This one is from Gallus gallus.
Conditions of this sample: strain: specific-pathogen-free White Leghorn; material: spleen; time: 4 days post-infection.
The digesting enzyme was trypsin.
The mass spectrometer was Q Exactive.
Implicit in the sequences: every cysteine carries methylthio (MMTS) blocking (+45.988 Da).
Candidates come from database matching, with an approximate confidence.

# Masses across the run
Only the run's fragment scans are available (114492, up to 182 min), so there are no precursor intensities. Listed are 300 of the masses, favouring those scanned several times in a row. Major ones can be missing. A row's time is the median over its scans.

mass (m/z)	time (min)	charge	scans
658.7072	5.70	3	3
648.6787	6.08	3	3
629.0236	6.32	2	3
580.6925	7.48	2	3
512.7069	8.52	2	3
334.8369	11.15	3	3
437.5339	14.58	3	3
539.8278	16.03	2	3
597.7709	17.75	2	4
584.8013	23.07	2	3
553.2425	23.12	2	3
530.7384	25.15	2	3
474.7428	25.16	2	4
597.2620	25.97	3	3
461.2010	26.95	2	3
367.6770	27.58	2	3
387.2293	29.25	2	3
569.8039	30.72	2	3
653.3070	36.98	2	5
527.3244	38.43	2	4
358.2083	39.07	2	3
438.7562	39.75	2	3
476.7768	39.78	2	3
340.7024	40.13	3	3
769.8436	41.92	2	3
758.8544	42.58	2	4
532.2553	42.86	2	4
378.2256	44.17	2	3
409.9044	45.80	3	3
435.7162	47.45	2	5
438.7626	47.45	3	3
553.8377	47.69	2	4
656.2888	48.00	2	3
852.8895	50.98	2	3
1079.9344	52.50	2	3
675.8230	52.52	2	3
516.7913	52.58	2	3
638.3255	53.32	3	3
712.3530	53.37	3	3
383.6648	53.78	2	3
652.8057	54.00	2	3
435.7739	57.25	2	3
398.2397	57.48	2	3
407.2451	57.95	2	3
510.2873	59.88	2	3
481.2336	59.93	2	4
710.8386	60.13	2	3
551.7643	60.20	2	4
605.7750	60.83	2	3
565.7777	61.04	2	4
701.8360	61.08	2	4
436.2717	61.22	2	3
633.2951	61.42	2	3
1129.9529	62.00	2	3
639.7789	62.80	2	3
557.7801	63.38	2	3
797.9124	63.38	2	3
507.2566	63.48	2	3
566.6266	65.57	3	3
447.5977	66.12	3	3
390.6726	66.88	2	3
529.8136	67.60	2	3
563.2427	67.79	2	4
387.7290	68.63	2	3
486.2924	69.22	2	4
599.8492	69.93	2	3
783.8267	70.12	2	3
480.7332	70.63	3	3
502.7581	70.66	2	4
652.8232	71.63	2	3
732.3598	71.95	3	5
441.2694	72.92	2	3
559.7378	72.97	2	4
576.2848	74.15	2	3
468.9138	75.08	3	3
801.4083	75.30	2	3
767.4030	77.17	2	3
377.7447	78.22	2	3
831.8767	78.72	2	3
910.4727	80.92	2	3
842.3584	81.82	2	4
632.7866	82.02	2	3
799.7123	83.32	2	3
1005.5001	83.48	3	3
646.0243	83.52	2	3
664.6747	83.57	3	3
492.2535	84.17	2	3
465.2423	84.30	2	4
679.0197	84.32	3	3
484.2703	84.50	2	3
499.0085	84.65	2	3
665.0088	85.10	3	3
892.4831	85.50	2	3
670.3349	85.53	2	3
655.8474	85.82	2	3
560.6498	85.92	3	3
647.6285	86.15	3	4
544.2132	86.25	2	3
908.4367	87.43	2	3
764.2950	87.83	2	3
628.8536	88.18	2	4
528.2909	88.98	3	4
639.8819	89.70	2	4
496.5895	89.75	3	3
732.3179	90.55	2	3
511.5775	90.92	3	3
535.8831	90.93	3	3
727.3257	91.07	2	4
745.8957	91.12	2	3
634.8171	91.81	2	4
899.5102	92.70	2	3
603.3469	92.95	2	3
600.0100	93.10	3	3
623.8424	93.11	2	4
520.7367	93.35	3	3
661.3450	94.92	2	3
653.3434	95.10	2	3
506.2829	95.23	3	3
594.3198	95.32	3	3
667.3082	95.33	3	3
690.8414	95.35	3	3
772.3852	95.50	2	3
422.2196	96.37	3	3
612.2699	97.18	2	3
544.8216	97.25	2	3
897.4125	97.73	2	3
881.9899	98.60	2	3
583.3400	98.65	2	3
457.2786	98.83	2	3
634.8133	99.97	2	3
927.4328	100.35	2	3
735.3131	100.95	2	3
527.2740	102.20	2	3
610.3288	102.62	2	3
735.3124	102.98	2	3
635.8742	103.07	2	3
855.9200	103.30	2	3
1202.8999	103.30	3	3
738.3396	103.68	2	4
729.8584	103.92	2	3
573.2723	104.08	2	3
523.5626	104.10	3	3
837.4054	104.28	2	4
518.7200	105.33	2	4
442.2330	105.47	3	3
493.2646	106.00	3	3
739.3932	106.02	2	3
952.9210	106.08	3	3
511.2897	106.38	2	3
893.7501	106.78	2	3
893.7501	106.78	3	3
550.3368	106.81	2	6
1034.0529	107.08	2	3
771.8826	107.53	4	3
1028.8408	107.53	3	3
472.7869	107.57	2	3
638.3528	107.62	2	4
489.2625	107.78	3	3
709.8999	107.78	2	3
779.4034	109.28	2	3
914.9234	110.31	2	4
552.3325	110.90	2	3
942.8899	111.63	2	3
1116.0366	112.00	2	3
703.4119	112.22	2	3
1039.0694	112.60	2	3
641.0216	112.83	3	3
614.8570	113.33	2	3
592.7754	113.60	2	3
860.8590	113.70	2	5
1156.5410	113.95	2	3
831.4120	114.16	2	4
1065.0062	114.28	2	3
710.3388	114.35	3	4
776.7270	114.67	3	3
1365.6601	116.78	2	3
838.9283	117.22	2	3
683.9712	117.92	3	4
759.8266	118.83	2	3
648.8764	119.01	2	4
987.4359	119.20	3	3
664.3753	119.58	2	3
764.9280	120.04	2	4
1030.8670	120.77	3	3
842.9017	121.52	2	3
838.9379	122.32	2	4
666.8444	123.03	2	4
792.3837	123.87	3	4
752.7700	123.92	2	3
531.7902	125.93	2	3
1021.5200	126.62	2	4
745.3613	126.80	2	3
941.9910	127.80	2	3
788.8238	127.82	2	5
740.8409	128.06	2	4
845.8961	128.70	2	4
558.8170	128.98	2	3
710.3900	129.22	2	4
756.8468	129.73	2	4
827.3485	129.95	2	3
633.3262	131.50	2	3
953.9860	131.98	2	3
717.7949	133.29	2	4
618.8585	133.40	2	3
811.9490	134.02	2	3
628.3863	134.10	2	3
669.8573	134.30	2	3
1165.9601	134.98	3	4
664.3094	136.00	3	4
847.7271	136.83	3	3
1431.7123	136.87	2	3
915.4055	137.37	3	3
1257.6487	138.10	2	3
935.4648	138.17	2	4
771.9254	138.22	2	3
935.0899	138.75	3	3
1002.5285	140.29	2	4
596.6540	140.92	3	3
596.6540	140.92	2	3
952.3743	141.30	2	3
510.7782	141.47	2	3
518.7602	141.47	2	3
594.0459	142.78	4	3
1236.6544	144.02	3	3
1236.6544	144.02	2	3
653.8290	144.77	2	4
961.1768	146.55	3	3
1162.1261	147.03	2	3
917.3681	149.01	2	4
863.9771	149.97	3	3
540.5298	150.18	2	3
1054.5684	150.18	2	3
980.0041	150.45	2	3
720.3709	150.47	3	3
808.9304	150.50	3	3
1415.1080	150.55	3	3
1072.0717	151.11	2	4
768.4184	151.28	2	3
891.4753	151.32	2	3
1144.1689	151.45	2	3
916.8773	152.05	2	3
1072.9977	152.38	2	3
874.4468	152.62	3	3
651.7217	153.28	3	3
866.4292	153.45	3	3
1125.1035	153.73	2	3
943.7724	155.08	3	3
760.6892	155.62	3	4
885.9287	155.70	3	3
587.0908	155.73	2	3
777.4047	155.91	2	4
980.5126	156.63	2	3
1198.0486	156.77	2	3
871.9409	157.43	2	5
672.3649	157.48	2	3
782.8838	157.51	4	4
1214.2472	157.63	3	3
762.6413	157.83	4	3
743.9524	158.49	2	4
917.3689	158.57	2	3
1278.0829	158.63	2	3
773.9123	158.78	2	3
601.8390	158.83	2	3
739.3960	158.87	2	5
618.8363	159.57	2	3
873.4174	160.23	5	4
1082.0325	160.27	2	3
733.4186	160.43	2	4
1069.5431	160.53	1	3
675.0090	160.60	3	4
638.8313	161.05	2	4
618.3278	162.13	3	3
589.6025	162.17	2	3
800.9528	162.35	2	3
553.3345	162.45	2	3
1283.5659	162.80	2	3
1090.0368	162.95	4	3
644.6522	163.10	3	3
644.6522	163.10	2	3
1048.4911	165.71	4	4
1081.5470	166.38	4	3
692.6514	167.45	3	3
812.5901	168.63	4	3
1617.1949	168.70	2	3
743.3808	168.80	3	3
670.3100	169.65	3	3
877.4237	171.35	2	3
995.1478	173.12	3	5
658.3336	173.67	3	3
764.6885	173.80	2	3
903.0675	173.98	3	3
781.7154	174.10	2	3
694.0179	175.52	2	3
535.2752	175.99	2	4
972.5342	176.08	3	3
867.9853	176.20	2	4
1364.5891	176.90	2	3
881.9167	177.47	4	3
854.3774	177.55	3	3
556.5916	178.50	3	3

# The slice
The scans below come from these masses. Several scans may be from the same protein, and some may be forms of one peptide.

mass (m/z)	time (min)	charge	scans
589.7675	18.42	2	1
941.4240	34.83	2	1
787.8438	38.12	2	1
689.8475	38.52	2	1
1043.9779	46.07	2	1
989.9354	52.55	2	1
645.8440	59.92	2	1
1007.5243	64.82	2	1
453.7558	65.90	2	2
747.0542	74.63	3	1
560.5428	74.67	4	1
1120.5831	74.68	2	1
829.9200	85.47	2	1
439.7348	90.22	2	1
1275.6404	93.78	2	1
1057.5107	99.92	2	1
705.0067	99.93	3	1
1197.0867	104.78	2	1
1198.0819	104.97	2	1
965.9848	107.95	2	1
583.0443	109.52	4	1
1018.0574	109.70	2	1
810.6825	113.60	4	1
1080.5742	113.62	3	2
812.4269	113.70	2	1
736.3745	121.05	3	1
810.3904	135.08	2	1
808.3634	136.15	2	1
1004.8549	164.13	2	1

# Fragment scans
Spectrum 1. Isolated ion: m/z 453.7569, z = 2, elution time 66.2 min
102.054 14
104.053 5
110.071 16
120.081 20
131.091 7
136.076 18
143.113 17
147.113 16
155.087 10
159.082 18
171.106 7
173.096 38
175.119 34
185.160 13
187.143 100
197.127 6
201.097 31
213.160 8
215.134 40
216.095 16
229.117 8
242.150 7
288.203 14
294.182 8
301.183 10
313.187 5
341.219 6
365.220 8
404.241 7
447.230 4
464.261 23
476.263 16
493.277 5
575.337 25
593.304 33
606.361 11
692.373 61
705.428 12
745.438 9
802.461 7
Candidates, best first:
1) TLVEFAAR (prob. 90%)
From: Cytosol aminopeptidase (LAP3, A0A8V0YG48)
Peak labels: 175.119 = y1, 464.261 = y4, 593.304 = y5, 692.373 = y6, 447.230 = y4-NH3, 197.127 = b2-H2O, 187.143 = a2, 102.054 = immonium E, 120.081 = immonium F

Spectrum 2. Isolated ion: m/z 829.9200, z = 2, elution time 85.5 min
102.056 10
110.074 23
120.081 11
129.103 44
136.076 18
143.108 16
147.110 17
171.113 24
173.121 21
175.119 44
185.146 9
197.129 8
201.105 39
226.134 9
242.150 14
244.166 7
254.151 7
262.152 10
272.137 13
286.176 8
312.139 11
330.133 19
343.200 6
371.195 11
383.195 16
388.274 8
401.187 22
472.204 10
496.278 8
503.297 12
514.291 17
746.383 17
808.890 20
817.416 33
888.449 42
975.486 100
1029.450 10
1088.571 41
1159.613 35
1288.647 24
Candidates, best first:
1) VAAEEALSAAQDQISR (prob. 99%)
From: Golgin B1 (GOLGB1, A0A8V0XQ47)
Peak labels: 175.119 = y1, 262.152 = y2, 503.297 = y4, 746.383 = y6, 817.416 = y7, 888.449 = y8, 975.486 = y9, 1088.571 = y10, 1159.613 = y11, 1288.647 = y12, 171.113 = b2, 242.150 = b3, 371.195 = b4, 343.200 = a4, 102.056 = immonium E

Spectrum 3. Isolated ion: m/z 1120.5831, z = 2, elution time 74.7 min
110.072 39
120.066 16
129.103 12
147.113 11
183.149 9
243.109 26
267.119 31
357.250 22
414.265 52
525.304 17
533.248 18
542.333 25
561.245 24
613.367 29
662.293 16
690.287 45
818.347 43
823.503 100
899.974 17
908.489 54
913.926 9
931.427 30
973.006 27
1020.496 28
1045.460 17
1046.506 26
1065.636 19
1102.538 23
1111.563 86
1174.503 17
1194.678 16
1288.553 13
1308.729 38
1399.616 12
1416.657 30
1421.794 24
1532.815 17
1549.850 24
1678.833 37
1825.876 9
Candidates, best first:
1) FFEHEQLNENKPLAQGPLK via the M+1 peak (prob. 99%)
From: 5'-nucleotidase, cytosolic IB (NT5C1B, F1NV37)
Peak labels: 147.113 = y1, 357.250 = y3, 414.265 = y4, 542.333 = y5, 613.367 = y6, 823.503 = y8, 1065.636 = y10, 1194.678 = y11, 1308.729 = y12, 1421.794 = y13, 1549.850 = y14, 908.489 = y16²⁺, 973.006 = y17²⁺, 561.245 = b4, 690.287 = b5, 818.347 = b6, 931.427 = b7, 1045.460 = b8, 1174.503 = b9, 1288.553 = b10, 1416.657 = b11, 1825.876 = b15, 129.103 = y1-H2O, 525.304 = y5-NH3, 1532.815 = y14-NH3, 899.974 = y16-NH3²⁺, 1399.616 = b11-NH3, 533.248 = a4, 662.293 = a5, 1111.563 = precursor-NH3²⁺, 110.072 = immonium H

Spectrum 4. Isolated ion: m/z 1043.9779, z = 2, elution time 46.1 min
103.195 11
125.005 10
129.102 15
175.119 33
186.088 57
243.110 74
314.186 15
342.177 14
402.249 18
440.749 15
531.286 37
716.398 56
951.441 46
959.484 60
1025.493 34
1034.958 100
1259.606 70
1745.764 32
Candidates, best first:
1) NAGVNDQENWNEGKENIR (prob. 99%)
From: Cytosol aminopeptidase (LAP3, A0A8V0YG48)
Peak labels: 175.119 = y1, 402.249 = y3, 531.286 = y4, 716.398 = y6, 959.484 = y8, 1259.606 = y10, 1745.764 = y14, 951.441 = y16²⁺, 186.088 = b2, 243.110 = b3, 342.177 = b4, 1034.958 = precursor-H2O²⁺

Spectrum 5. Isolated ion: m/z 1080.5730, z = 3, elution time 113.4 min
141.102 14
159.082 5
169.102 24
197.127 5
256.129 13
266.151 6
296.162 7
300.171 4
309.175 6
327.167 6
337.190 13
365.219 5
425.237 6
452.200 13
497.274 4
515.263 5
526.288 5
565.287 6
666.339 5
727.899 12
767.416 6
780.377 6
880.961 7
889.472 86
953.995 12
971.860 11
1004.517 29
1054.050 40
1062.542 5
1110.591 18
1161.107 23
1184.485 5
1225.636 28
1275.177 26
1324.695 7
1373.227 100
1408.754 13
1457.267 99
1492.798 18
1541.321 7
Candidates, best first:
1) SAPAPAPVVETIVTEPPEPVQTGGVYRPPGAR (prob. 99%)
From: Protein CDV3 homolog (CDV3, Q5ZLH9)
Peak labels: 727.899 = y14²⁺, 889.472 = y17²⁺, 953.995 = y18²⁺, 1004.517 = y19²⁺, 1054.050 = y20²⁺, 1110.591 = y21²⁺, 1161.107 = y22²⁺, 1225.636 = y23²⁺, 1275.177 = y24²⁺, 1324.695 = y25²⁺, 1373.227 = y26²⁺, 1408.754 = y27²⁺, 1457.267 = y28²⁺, 1492.798 = y29²⁺, 1541.321 = y30²⁺, 256.129 = b3, 327.167 = b4, 880.961 = y17-NH3²⁺, 197.127 = internal-PV, 266.151 = internal-PAP, 365.219 = internal-PAPV, 425.237 = internal-PVVE, 526.288 = internal-PVVET

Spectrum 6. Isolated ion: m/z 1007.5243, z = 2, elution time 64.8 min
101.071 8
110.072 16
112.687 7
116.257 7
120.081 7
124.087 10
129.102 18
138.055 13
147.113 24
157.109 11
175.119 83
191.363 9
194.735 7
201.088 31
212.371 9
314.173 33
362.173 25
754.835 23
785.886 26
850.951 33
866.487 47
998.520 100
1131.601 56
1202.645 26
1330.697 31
Candidates, best first:
1) EALLQEQAHQHQAELLR (prob. 90%)
From: Golgin B1 (GOLGB1, A0A8V0XQ47)
Peak labels: 175.119 = y1, 866.487 = y7, 1131.601 = y9, 1202.645 = y10, 1330.697 = y11, 850.951 = y14²⁺, 201.088 = b2, 314.173 = b3, 157.109 = y1-H2O, 785.886 = y13-NH3²⁺, 998.520 = precursor-H2O²⁺, 101.071 = immonium Q, 110.072 = immonium H

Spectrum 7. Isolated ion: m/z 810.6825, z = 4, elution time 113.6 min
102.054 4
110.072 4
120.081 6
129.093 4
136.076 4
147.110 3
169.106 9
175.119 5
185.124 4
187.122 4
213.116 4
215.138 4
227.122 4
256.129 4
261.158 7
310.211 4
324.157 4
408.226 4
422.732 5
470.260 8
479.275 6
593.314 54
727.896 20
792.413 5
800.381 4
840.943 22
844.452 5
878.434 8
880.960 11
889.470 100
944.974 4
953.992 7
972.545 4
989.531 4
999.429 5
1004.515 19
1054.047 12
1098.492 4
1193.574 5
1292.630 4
The same neutral mass as scan 5, at another charge and at about the same time. Recurring here: that scan's b3, y14²⁺, y17²⁺, y18²⁺, y19²⁺ and y20²⁺.
Candidates, best first:
1) SAPAPAPVVETIVTEPPEPVQTGGVYRPPGAR (prob. 90%)
From: Protein CDV3 homolog (CDV3, Q5ZLH9)
Peak labels: 175.119 = y1, 972.545 = y9, 727.896 = y14²⁺, 792.413 = y15²⁺, 840.943 = y16²⁺, 889.470 = y17²⁺, 593.314 = y17³⁺, 953.992 = y18²⁺, 1004.515 = y19²⁺, 1054.047 = y20²⁺, 256.129 = b3, 880.960 = y17-NH3²⁺, 215.138 = internal-TI, 324.157 = internal-EPP, 102.054 = immonium E, 136.076 = immonium Y

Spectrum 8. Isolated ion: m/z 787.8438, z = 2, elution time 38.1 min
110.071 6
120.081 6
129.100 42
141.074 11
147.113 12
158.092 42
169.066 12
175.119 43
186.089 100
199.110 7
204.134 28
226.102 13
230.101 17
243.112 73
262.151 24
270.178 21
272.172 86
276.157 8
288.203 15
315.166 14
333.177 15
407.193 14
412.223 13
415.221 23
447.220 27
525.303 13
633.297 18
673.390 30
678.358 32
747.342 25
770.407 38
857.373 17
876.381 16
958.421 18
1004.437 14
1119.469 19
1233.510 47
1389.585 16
Compared with scan 4, the neutral mass is about 512.27 Da lighter. The peaks in common include that scan's b2 and b3. Moved by the same mass: scan 4's y6 to 204.134 (y2 here), y8 to 447.220 (y4 here), y10 to 747.342 (y6 here), y14 to 1233.510 (y10 here).
Candidates, best first:
1) NAGVNDQENWNEGK (prob. 99%)
From: Cytosol aminopeptidase (LAP3, A0A8V0YG48)
Peak labels: 147.113 = y1, 204.134 = y2, 333.177 = y3, 447.220 = y4, 633.297 = y5, 747.342 = y6, 876.381 = y7, 1004.437 = y8, 1119.469 = y9, 1233.510 = y10, 1389.585 = y12, 186.089 = b2, 243.112 = b3, 315.166 = y3-H2O, 158.092 = a2

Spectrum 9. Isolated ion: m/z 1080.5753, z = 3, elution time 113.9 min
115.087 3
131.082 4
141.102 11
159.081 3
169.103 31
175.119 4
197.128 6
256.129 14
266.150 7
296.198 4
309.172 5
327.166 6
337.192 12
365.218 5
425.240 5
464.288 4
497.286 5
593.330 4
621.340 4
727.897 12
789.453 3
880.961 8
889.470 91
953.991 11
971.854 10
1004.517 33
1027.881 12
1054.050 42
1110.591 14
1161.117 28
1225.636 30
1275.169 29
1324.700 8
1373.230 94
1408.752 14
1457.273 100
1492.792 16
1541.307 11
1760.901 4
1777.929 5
Same neutral mass as scan 7, in a different charge state and at about the same time. Shared peaks include that scan's b3, y1, y14²⁺, y17²⁺, y18²⁺, y19²⁺ and y20²⁺.
Candidates, best first:
1) SAPAPAPVVETIVTEPPEPVQTGGVYRPPGAR (prob. 99%)
From: Protein CDV3 homolog (CDV3, Q5ZLH9)
Peak labels: 175.119 = y1, 497.286 = y5, 727.897 = y14²⁺, 1777.929 = y17, 889.470 = y17²⁺, 953.991 = y18²⁺, 1004.517 = y19²⁺, 1054.050 = y20²⁺, 1110.591 = y21²⁺, 1161.117 = y22²⁺, 1225.636 = y23²⁺, 1275.169 = y24²⁺, 1324.700 = y25²⁺, 1373.230 = y26²⁺, 1408.752 = y27²⁺, 1457.273 = y28²⁺, 1492.792 = y29²⁺, 1541.307 = y30²⁺, 1027.881 = y30³⁺, 256.129 = b3, 327.166 = b4, 1760.901 = y17-NH3, 880.961 = y17-NH3²⁺, 131.082 = a2, 197.128 = internal-PV, 266.150 = internal-PAP, 296.198 = internal-PVV, 365.218 = internal-PAPV, 425.240 = internal-PVVE, 464.288 = internal-PAPVV, 593.330 = internal-PAPVVE

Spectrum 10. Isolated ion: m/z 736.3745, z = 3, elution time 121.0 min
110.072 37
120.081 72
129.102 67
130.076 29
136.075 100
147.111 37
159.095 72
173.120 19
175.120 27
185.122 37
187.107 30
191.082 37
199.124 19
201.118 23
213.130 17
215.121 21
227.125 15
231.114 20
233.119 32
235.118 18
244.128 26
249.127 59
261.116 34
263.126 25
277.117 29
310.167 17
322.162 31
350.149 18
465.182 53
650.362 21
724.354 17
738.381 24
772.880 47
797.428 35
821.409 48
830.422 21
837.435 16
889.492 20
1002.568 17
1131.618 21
Candidates, best first:
1) EFVTAPHWAHLDIAGVMANK (prob. 60%)
2) something else (prob. 40%)
From: Cytosol aminopeptidase (LAP3, A0A8V0YG48), if the peptide is right
Peak labels: 147.111 = y1, 310.167 = y6²⁺, 830.422 = y15²⁺, 277.117 = b2, 129.102 = y1-H2O, 244.128 = y2-NH3, 772.880 = y14-H2O²⁺, 821.409 = y15-H2O²⁺, 249.127 = a2, 110.072 = immonium H, 120.081 = immonium F

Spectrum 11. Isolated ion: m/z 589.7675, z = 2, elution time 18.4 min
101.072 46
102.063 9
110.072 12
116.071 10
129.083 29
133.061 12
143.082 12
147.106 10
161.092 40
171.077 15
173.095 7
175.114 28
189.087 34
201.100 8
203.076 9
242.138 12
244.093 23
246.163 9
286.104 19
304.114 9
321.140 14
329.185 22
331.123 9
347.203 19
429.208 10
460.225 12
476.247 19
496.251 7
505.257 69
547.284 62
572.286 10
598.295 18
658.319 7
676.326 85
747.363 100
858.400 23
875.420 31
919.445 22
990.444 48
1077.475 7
Candidates, best first:
1) TSDQAEAETAR (prob. 99%)
From: Golgin B1 (GOLGB1, A0A8V0XQ47)
Peak labels: 347.203 = y3, 476.247 = y4, 547.284 = y5, 676.326 = y6, 747.363 = y7, 875.420 = y8, 990.444 = y9, 1077.475 = y10, 189.087 = b2, 304.114 = b3, 658.319 = y6-H2O, 858.400 = y8-NH3, 429.208 = y8-H2O²⁺, 171.077 = b2-H2O, 286.104 = b3-H2O, 161.092 = a2, 244.093 = internal-DQ, 331.123 = internal-SDQ, 101.072 = immonium Q

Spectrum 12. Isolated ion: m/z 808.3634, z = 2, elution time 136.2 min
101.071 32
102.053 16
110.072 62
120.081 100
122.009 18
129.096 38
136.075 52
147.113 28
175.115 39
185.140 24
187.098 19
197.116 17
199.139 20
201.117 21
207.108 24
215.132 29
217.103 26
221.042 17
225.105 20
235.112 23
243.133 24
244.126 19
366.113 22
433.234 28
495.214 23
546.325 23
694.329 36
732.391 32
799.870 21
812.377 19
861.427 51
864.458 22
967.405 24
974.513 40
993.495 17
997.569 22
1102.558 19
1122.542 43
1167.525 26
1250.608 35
Candidates, best first:
1) FSCEQLEADLQASK via the M+1 peak (prob. 99%)
From: Golgin B1 (GOLGB1, A0A8V0XQ47)
Peak labels: 147.113 = y1, 433.234 = y4, 546.325 = y5, 732.391 = y7, 861.427 = y8, 974.513 = y9, 1102.558 = y10, 235.112 = b2, 101.071 = immonium Q, 120.081 = immonium F

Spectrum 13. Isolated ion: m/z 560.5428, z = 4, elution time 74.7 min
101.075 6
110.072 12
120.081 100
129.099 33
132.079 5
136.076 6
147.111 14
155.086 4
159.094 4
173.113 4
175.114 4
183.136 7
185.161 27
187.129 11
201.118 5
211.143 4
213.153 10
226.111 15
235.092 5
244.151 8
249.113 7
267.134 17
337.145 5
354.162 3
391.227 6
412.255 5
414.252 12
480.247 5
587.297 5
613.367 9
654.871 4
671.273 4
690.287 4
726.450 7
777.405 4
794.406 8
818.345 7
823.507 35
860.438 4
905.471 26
Candidates, best first:
1) FFEHEQLNENKPLAQGPLK (prob. 90%)
From: 5'-nucleotidase, cytosolic IB (NT5C1B, F1NV37)
Peak labels: 147.111 = y1, 613.367 = y6, 726.450 = y7, 823.507 = y8, 412.255 = y8²⁺, 654.871 = y12²⁺, 690.287 = b5, 818.345 = b6, 211.143 = internal-PL, 110.072 = immonium H, 120.081 = immonium F

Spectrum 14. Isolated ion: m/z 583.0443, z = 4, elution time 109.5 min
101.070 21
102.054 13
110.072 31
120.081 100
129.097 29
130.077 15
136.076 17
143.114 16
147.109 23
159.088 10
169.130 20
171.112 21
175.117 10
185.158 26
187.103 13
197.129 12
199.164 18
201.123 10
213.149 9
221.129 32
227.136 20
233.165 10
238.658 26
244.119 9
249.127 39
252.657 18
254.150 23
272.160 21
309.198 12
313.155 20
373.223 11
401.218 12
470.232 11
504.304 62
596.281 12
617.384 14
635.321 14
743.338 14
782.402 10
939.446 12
Candidates, best first:
1) IRPHIFFDDQMFHIEGAQK (prob. 60%)
2) something else (prob. 40%)
From: 5'-nucleotidase, cytosolic IB (NT5C1B, F1NV37), if the peptide is right
Peak labels: 782.402 = y7, 504.304 = b4, 252.657 = b4²⁺, 617.384 = b5, 309.198 = b5²⁺, 635.321 = b10²⁺, 101.070 = immonium Q, 102.054 = immonium E, 110.072 = immonium H, 120.081 = immonium F

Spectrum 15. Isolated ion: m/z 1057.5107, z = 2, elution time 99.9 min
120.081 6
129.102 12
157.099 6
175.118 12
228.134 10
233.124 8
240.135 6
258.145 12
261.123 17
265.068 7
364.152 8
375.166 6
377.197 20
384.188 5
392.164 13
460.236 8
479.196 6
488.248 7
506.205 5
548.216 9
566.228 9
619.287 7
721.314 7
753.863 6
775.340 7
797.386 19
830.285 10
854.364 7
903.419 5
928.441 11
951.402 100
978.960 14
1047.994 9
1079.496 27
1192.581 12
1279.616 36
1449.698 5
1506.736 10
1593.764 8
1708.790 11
Candidates, best first:
1) GVTFDSGGISLKPSSGMDAMR via the M+1 peak (prob. 99%)
From: Cytosol aminopeptidase (LAP3, A0A8V0YG48)
Peak labels: 175.118 = y1, 377.197 = y3, 854.364 = y8, 951.402 = y9, 1079.496 = y10, 1192.581 = y11, 1279.616 = y12, 1449.698 = y14, 1506.736 = y15, 753.863 = y15²⁺, 1593.764 = y16, 797.386 = y16²⁺, 1708.790 = y17, 928.441 = y18²⁺, 978.960 = y19²⁺, 157.099 = b2, 258.145 = b3, 721.314 = b8, 240.135 = b3-H2O, 903.419 = b10-H2O, 129.102 = a2, 1047.994 = precursor-H2O²⁺, 228.134 = internal-GGI, 364.152 = internal-TFD, 120.081 = immonium F

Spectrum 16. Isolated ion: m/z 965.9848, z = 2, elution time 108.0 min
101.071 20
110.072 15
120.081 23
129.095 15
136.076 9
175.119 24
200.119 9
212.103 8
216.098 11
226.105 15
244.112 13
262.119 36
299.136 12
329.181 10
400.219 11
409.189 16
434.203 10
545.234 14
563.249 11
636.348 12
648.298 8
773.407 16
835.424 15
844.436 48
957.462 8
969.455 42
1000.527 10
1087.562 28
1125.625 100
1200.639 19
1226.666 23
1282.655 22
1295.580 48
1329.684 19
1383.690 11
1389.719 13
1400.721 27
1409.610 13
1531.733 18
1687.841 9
Candidates, best first:
1) NEPGGSYTPELQELQLR (prob. 75%)
2) something else (prob. 25%)
From: Golgin B1 (GOLGB1, A0A8V0XQ47), if the peptide is right
Peak labels: 175.119 = y1, 1125.625 = y9, 1226.666 = y10, 1389.719 = y11, 1687.841 = y15, 844.436 = y15²⁺, 835.424 = y15-H2O²⁺, 216.098 = a2, 957.462 = precursor-NH3²⁺, 212.103 = internal-PGG, 299.136 = internal-PGGS, 101.071 = immonium Q, 136.076 = immonium Y
Looks chimeric with: FNFLNPNDPYHAYYR [z=2] - 262.119 = b2, 409.189 = b3, 969.455 = y7, 1295.580 = y10, 1409.610 = y11

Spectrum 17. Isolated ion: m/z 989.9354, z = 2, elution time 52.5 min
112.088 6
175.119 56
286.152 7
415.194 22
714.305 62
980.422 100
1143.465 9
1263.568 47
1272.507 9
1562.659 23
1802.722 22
Candidates, best first:
1) REEPSDNWEETSGAVDR via the M+2 peak (prob. 90%)
From: Protein CDV3 homolog (CDV3, Q5ZLH9)
Peak labels: 175.119 = y1, 1263.568 = y11, 1562.659 = y14, 286.152 = b2, 415.194 = b3, 714.305 = b6, 1143.465 = b9, 1272.507 = b10, 1802.722 = b16, 980.422 = precursor-NH3²⁺, 112.088 = immonium R-NH3

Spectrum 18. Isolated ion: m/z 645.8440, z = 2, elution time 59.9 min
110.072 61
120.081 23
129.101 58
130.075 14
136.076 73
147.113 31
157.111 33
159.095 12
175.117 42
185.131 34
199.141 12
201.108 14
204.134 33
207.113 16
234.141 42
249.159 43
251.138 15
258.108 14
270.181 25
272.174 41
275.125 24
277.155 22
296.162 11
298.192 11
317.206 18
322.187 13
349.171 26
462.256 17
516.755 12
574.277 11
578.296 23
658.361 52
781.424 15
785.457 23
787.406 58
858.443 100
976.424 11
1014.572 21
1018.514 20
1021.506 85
Candidates, best first:
1) GVIYAEGQNLAR (prob. 90%)
From: Cytosol aminopeptidase (LAP3, A0A8V0YG48)
Peak labels: 175.117 = y1, 658.361 = y6, 787.406 = y7, 858.443 = y8, 1021.506 = y9, 270.181 = b3, 129.101 = a2, 249.159 = internal-IY-CO, 258.108 = internal-AEG, 277.155 = internal-IY, 136.076 = immonium Y

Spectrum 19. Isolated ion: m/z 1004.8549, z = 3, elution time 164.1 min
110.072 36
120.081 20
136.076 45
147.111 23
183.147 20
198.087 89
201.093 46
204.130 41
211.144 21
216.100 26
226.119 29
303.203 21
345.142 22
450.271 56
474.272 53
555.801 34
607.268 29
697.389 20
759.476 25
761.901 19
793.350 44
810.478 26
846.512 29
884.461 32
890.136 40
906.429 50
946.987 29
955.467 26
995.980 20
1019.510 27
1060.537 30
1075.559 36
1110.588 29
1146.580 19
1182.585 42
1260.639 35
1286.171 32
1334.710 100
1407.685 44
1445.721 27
Candidates, best first:
1) GSAEPPIFLEIHYLGGANANDSPLVFVGK (prob. 90%)
From: Cytosol aminopeptidase (LAP3, A0A8V0YG48)
Peak labels: 147.111 = y1, 204.130 = y2, 303.203 = y3, 450.271 = y4, 759.476 = y7, 846.512 = y8, 1075.559 = y10, 1260.639 = y12, 1445.721 = y15, 1286.171 = y24²⁺, 1334.710 = y25²⁺, 216.100 = b3, 345.142 = b4, 198.087 = b3-H2O, 211.144 = internal-PI, 697.389 = internal-PPIFLE, 110.072 = immonium H, 120.081 = immonium F, 136.076 = immonium Y

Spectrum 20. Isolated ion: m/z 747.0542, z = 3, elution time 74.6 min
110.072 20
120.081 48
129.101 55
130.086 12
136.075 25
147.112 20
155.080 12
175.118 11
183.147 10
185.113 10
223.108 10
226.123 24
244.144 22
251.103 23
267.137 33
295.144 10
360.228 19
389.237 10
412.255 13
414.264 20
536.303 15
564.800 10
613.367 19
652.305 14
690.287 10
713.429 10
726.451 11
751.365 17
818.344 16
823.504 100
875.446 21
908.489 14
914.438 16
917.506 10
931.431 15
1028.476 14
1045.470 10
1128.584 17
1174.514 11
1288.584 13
The same neutral mass as scan 13, in a different charge state and at about the same time. The peaks in common include scan 13's b5, b6, y1, y6, y7, y8 and y8²⁺.
Candidates, best first:
1) FFEHEQLNENKPLAQGPLK (prob. 99%)
From: 5'-nucleotidase, cytosolic IB (NT5C1B, F1NV37)
Peak labels: 147.112 = y1, 613.367 = y6, 726.451 = y7, 823.504 = y8, 412.255 = y8²⁺, 908.489 = y16²⁺, 295.144 = b2, 690.287 = b5, 818.344 = b6, 931.431 = b7, 1045.470 = b8, 1174.514 = b9, 129.101 = y1-H2O, 130.086 = y1-NH3, 155.080 = internal-GP, 110.072 = immonium H, 120.081 = immonium F

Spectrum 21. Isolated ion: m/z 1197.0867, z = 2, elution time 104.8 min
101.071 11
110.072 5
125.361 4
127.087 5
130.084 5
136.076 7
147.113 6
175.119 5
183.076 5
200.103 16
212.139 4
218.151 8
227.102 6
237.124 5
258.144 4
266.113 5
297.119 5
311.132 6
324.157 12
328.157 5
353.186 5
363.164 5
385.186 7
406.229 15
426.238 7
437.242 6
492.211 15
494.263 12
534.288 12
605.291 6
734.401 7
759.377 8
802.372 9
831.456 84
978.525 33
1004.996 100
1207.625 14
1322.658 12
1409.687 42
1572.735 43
Candidates, best first:
1) AQQGPPEIYSDTQFPSLQSTAK (prob. 99%)
From: Protein CDV3 homolog (CDV3, Q5ZLH9)
Peak labels: 147.113 = y1, 218.151 = y2, 406.229 = y4, 534.288 = y5, 734.401 = y7, 831.456 = y8, 978.525 = y9, 1207.625 = y11, 1322.658 = y12, 1409.687 = y13, 1572.735 = y14, 1004.996 = y18²⁺, 200.103 = b2, 328.157 = b3, 385.186 = b4, 130.084 = y1-NH3, 183.076 = b2-NH3, 311.132 = b3-NH3, 227.102 = internal-PE, 324.157 = internal-PPE, 426.238 = internal-PSLQ, 437.242 = internal-PPEI, 492.211 = internal-DTQF, 101.071 = immonium Q, 136.076 = immonium Y

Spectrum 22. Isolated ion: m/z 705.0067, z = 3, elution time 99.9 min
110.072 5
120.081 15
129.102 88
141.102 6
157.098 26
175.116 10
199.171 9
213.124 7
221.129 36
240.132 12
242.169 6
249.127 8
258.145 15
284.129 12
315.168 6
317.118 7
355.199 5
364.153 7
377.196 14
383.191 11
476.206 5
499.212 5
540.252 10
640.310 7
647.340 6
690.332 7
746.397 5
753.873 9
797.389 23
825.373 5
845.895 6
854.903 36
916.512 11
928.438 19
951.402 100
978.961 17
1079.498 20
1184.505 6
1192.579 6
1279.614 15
Candidates, best first:
1) GVTFDSGGISLKPSSGMDAMR (prob. 99%)
From: Cytosol aminopeptidase (LAP3, A0A8V0YG48)
Peak labels: 377.196 = y3, 951.402 = y9, 476.206 = y9²⁺, 1079.498 = y10, 540.252 = y10²⁺, 1192.579 = y11, 1279.614 = y12, 640.310 = y12²⁺, 753.873 = y15²⁺, 797.389 = y16²⁺, 854.903 = y17²⁺, 928.438 = y18²⁺, 978.961 = y19²⁺, 157.098 = b2, 258.145 = b3, 845.895 = y17-H2O²⁺, 240.132 = b3-H2O, 129.102 = a2, 315.168 = internal-SGGI, 364.153 = internal-TFD, 120.081 = immonium F

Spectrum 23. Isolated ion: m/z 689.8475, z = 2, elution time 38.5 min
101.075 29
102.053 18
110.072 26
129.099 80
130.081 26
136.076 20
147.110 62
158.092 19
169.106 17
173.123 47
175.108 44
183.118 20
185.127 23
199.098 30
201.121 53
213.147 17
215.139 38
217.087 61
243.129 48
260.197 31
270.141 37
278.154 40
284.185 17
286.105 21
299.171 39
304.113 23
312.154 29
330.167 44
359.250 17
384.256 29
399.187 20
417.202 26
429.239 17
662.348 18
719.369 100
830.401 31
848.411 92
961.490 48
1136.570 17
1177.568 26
Candidates, best first:
1) LSSELEGSSNQVK via the M+1 peak (prob. 99%)
From: Golgin B1 (GOLGB1, A0A8V0XQ47)
Peak labels: 147.110 = y1, 662.348 = y6, 719.369 = y7, 848.411 = y8, 961.490 = y9, 1177.568 = y11, 201.121 = b2, 417.202 = b4, 830.401 = y8-H2O, 270.141 = b3-H2O, 399.187 = b4-H2O, 286.105 = internal-SSE-H2O, 304.113 = internal-SSE, 312.154 = internal-SEL-H2O, 330.167 = internal-SEL

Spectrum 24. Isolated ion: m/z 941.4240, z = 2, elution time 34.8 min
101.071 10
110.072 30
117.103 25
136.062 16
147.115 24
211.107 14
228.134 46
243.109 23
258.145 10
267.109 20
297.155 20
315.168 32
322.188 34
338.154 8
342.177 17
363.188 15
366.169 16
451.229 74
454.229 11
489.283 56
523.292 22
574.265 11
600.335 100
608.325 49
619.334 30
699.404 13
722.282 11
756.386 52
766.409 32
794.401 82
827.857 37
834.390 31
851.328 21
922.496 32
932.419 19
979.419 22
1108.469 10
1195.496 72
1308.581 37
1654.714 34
Candidates, best first:
1) VQSMQISEKEDDESEK (prob. 99%)
From: Protein CDV3 homolog (CDV3, Q5ZLH9)
Peak labels: 147.115 = y1, 363.188 = y3, 722.282 = y6, 851.328 = y7, 979.419 = y8, 1108.469 = y9, 1195.496 = y10, 1308.581 = y11, 1654.714 = y14, 827.857 = y14²⁺, 228.134 = b2, 315.168 = b3, 574.265 = b5, 258.145 = y2-H2O, 211.107 = b2-NH3, 297.155 = b3-H2O, 932.419 = precursor-H2O²⁺, 101.071 = immonium Q

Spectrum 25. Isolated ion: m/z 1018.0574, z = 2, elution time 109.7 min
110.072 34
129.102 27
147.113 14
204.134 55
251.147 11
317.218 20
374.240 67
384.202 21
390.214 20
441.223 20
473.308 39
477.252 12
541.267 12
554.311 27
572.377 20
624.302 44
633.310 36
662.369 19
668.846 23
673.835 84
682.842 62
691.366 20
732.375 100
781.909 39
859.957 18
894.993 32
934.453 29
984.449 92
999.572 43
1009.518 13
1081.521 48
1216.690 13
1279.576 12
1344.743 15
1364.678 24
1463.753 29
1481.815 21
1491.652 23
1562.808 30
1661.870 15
Candidates, best first:
1) VFHGLHQDFPSVVVVGLGK (prob. 99%)
From: Cytosol aminopeptidase (LAP3, A0A8V0YG48)
Peak labels: 147.113 = y1, 204.134 = y2, 317.218 = y3, 374.240 = y4, 473.308 = y5, 572.377 = y6, 1216.690 = y12, 1344.743 = y13, 1481.815 = y14, 894.993 = y17²⁺, 384.202 = b3, 441.223 = b4, 554.311 = b5, 691.366 = b6, 934.453 = b8, 1081.521 = b9, 541.267 = b9²⁺, 633.310 = b11²⁺, 1364.678 = b12, 682.842 = b12²⁺, 1463.753 = b13, 732.375 = b13²⁺, 1562.808 = b14, 781.909 = b14²⁺, 1661.870 = b15, 859.957 = b16²⁺, 129.102 = y1-H2O, 624.302 = b11-H2O²⁺, 673.835 = b12-H2O²⁺, 110.072 = immonium H

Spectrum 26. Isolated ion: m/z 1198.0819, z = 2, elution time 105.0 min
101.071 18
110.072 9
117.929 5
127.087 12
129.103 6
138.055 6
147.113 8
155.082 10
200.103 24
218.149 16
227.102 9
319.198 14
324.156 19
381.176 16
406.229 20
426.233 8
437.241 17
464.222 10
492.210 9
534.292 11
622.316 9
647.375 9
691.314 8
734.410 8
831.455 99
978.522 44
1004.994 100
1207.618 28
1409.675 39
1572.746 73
Candidates, best first:
1) AQQGPPEIYSDTQFPSLQSTAK via the M+2 peak (prob. 80%)
2) AQQ[Deamidated]GPPEIYSDTQFPSLQSTAK via the M+1 peak (prob. 20%)
From: Protein CDV3 homolog (CDV3, Q5ZLH9)
Peak labels, assuming the first: 147.113 = y1, 218.149 = y2, 319.198 = y3, 406.229 = y4, 534.292 = y5, 647.375 = y6, 734.410 = y7, 831.455 = y8, 978.522 = y9, 1207.618 = y11, 1409.675 = y13, 1572.746 = y14, 1004.994 = y18²⁺, 200.103 = b2, 129.103 = y1-H2O, 464.222 = b5-H2O, 691.314 = b7-NH3, 127.087 = internal-GP-CO, 155.082 = internal-GP, 227.102 = internal-PE, 324.156 = internal-PPE, 381.176 = internal-GPPE, 426.233 = internal-PSLQ, 437.241 = internal-PPEI, 492.210 = internal-DTQF, 101.071 = immonium Q

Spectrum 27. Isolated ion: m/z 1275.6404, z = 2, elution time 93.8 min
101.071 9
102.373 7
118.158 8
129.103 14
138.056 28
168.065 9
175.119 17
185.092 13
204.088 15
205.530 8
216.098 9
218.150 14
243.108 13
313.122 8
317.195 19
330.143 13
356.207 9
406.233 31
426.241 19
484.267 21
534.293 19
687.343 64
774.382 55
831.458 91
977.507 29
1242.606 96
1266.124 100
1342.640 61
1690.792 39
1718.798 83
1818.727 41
Candidates, best first:
1) RAQQGPPEIYSDTQFPSLQSTAK via the M+1 peak (prob. 90%)
From: Protein CDV3 homolog (CDV3, Q5ZLH9)
Peak labels: 218.150 = y2, 406.233 = y4, 534.293 = y5, 831.458 = y8, 356.207 = b3, 484.267 = b4, 977.507 = b9, 1342.640 = b12, 1718.798 = b15, 129.103 = y1-H2O, 1266.124 = precursor-H2O²⁺, 185.092 = internal-PS, 216.098 = internal-QS, 101.071 = immonium Q

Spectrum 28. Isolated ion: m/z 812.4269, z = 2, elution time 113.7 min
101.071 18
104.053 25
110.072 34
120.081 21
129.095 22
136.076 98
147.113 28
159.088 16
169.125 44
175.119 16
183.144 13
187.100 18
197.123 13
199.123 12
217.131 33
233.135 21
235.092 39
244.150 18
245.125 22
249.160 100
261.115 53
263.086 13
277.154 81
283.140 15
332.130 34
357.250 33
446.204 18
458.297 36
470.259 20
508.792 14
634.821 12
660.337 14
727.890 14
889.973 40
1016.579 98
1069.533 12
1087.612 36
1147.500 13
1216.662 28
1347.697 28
Candidates, best first:
1) YLMEAPANYITPIK (prob. 99%)
From: Cytosol aminopeptidase (LAP3, A0A8V0YG48)
Peak labels: 147.113 = y1, 357.250 = y3, 458.297 = y4, 1016.579 = y9, 508.792 = y9²⁺, 1087.612 = y10, 1216.662 = y11, 1347.697 = y12, 277.154 = b2, 249.160 = a2, 283.140 = internal-PAN, 332.130 = internal-MEA, 446.204 = internal-PANY, 660.337 = internal-PANYIT, 104.053 = immonium M, 136.076 = immonium Y

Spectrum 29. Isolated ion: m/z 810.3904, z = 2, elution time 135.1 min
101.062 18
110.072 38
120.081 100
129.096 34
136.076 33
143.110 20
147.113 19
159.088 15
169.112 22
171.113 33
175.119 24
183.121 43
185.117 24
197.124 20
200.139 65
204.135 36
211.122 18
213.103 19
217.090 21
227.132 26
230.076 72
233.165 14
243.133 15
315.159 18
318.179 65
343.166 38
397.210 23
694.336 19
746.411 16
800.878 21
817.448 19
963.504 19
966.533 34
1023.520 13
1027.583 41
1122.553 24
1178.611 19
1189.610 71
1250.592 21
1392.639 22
Candidates, best first:
1) QVTDCPLADLSNIGK (prob. 90%)
From: Cytosol aminopeptidase (LAP3, A0A8V0YG48)
Peak labels: 147.113 = y1, 204.135 = y2, 746.411 = y7, 817.448 = y8, 1027.583 = y10, 1392.639 = y13, 200.139 = a2

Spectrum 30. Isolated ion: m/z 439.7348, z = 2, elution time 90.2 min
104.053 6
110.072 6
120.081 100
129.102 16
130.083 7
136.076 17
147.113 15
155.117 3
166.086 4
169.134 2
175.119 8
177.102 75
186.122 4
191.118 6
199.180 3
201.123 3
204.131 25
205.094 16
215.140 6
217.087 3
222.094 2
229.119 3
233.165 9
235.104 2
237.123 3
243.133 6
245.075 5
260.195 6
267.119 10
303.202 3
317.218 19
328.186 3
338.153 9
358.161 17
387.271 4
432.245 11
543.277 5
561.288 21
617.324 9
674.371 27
Candidates, best first:
1) GFLEDLGK (prob. 99%)
From: 5'-nucleotidase, cytosolic IB (NT5C1B, F1NV37)
Peak labels: 147.113 = y1, 317.218 = y3, 432.245 = y4, 561.288 = y5, 674.371 = y6, 205.094 = b2, 129.102 = y1-H2O, 186.122 = y2-H2O, 543.277 = y5-H2O, 177.102 = a2, 201.123 = internal-DL-CO, 215.140 = internal-LE-CO, 229.119 = internal-DL, 243.133 = internal-LE, 245.075 = internal-ED, 358.161 = internal-LED, 120.081 = immonium F

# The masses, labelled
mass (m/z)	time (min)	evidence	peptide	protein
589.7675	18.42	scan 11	TSDQAEAETAR	GOLGB1
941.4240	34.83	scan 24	VQSMQISEKEDDESEK	CDV3
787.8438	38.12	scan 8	NAGVNDQENWNEGK	LAP3
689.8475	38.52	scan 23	LSSELEGSSNQVK via the M+1 peak	GOLGB1
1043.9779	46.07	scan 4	NAGVNDQENWNEGKENIR	LAP3
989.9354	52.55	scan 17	REEPSDNWEETSGAVDR via the M+2 peak	CDV3
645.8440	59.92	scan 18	GVIYAEGQNLAR	LAP3
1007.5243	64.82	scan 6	EALLQEQAHQHQAELLR	GOLGB1
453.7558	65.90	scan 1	TLVEFAAR	LAP3
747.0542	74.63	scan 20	FFEHEQLNENKPLAQGPLK	NT5C1B
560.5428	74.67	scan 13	FFEHEQLNENKPLAQGPLK	NT5C1B
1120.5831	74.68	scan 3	FFEHEQLNENKPLAQGPLK via the M+1 peak	NT5C1B
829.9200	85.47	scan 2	VAAEEALSAAQDQISR	GOLGB1
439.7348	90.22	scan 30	GFLEDLGK	NT5C1B
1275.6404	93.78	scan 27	RAQQGPPEIYSDTQFPSLQSTAK via the M+1 peak	CDV3
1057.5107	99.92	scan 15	GVTFDSGGISLKPSSGMDAMR via the M+1 peak	LAP3
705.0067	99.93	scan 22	GVTFDSGGISLKPSSGMDAMR	LAP3
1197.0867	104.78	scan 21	AQQGPPEIYSDTQFPSLQSTAK	CDV3
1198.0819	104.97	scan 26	AQQGPPEIYSDTQFPSLQSTAK via the M+2 peak (uncertain)	CDV3
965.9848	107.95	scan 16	NEPGGSYTPELQELQLR (uncertain)	GOLGB1, if the peptide is right
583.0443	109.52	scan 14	IRPHIFFDDQMFHIEGAQK (uncertain)	NT5C1B, if the peptide is right
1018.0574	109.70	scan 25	VFHGLHQDFPSVVVVGLGK	LAP3
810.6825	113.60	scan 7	SAPAPAPVVETIVTEPPEPVQTGGVYRPPGAR	CDV3
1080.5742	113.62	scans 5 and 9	SAPAPAPVVETIVTEPPEPVQTGGVYRPPGAR	CDV3
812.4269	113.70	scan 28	YLMEAPANYITPIK	LAP3
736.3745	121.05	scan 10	EFVTAPHWAHLDIAGVMANK (uncertain)	LAP3, if the peptide is right
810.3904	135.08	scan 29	QVTDCPLADLSNIGK	LAP3
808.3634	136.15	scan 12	FSCEQLEADLQASK via the M+1 peak	GOLGB1
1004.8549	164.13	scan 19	GSAEPPIFLEIHYLGGANANDSPLVFVGK	LAP3

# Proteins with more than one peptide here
- Scans 1, 4, 8, 15, 18, 19, 22, 25, 28 and 29: 9 peptides of Cytosol aminopeptidase (LAP3, A0A8V0YG48). These scans cover residues 111-129, 131-148, 215-240, 280-329, 467-481 and 533-540 of its 549 residues. Scan 10 may belong here too.
- Scans 2, 6, 11, 12 and 23: 5 peptides of Golgin B1 (GOLGB1, A0A8V0XQ47). These scans cover residues 199-215, 1263-1273, 2256-2269, 2735-2747 and 3082-3097 of its 3176 residues. Scan 16 may belong here too.
- Scans 3, 13, 20 and 30: 2 peptides of 5'-nucleotidase, cytosolic IB (NT5C1B, F1NV37). These scans cover residues 231-257 of its 357 residues. Scan 14 may belong here too.
- Scans 5, 7, 9, 17, 21, 24, 26 and 27: 5 peptides of Protein CDV3 homolog (CDV3, Q5ZLH9). These scans cover residues 97-129, 137-168 and 175-197 of its 204 residues.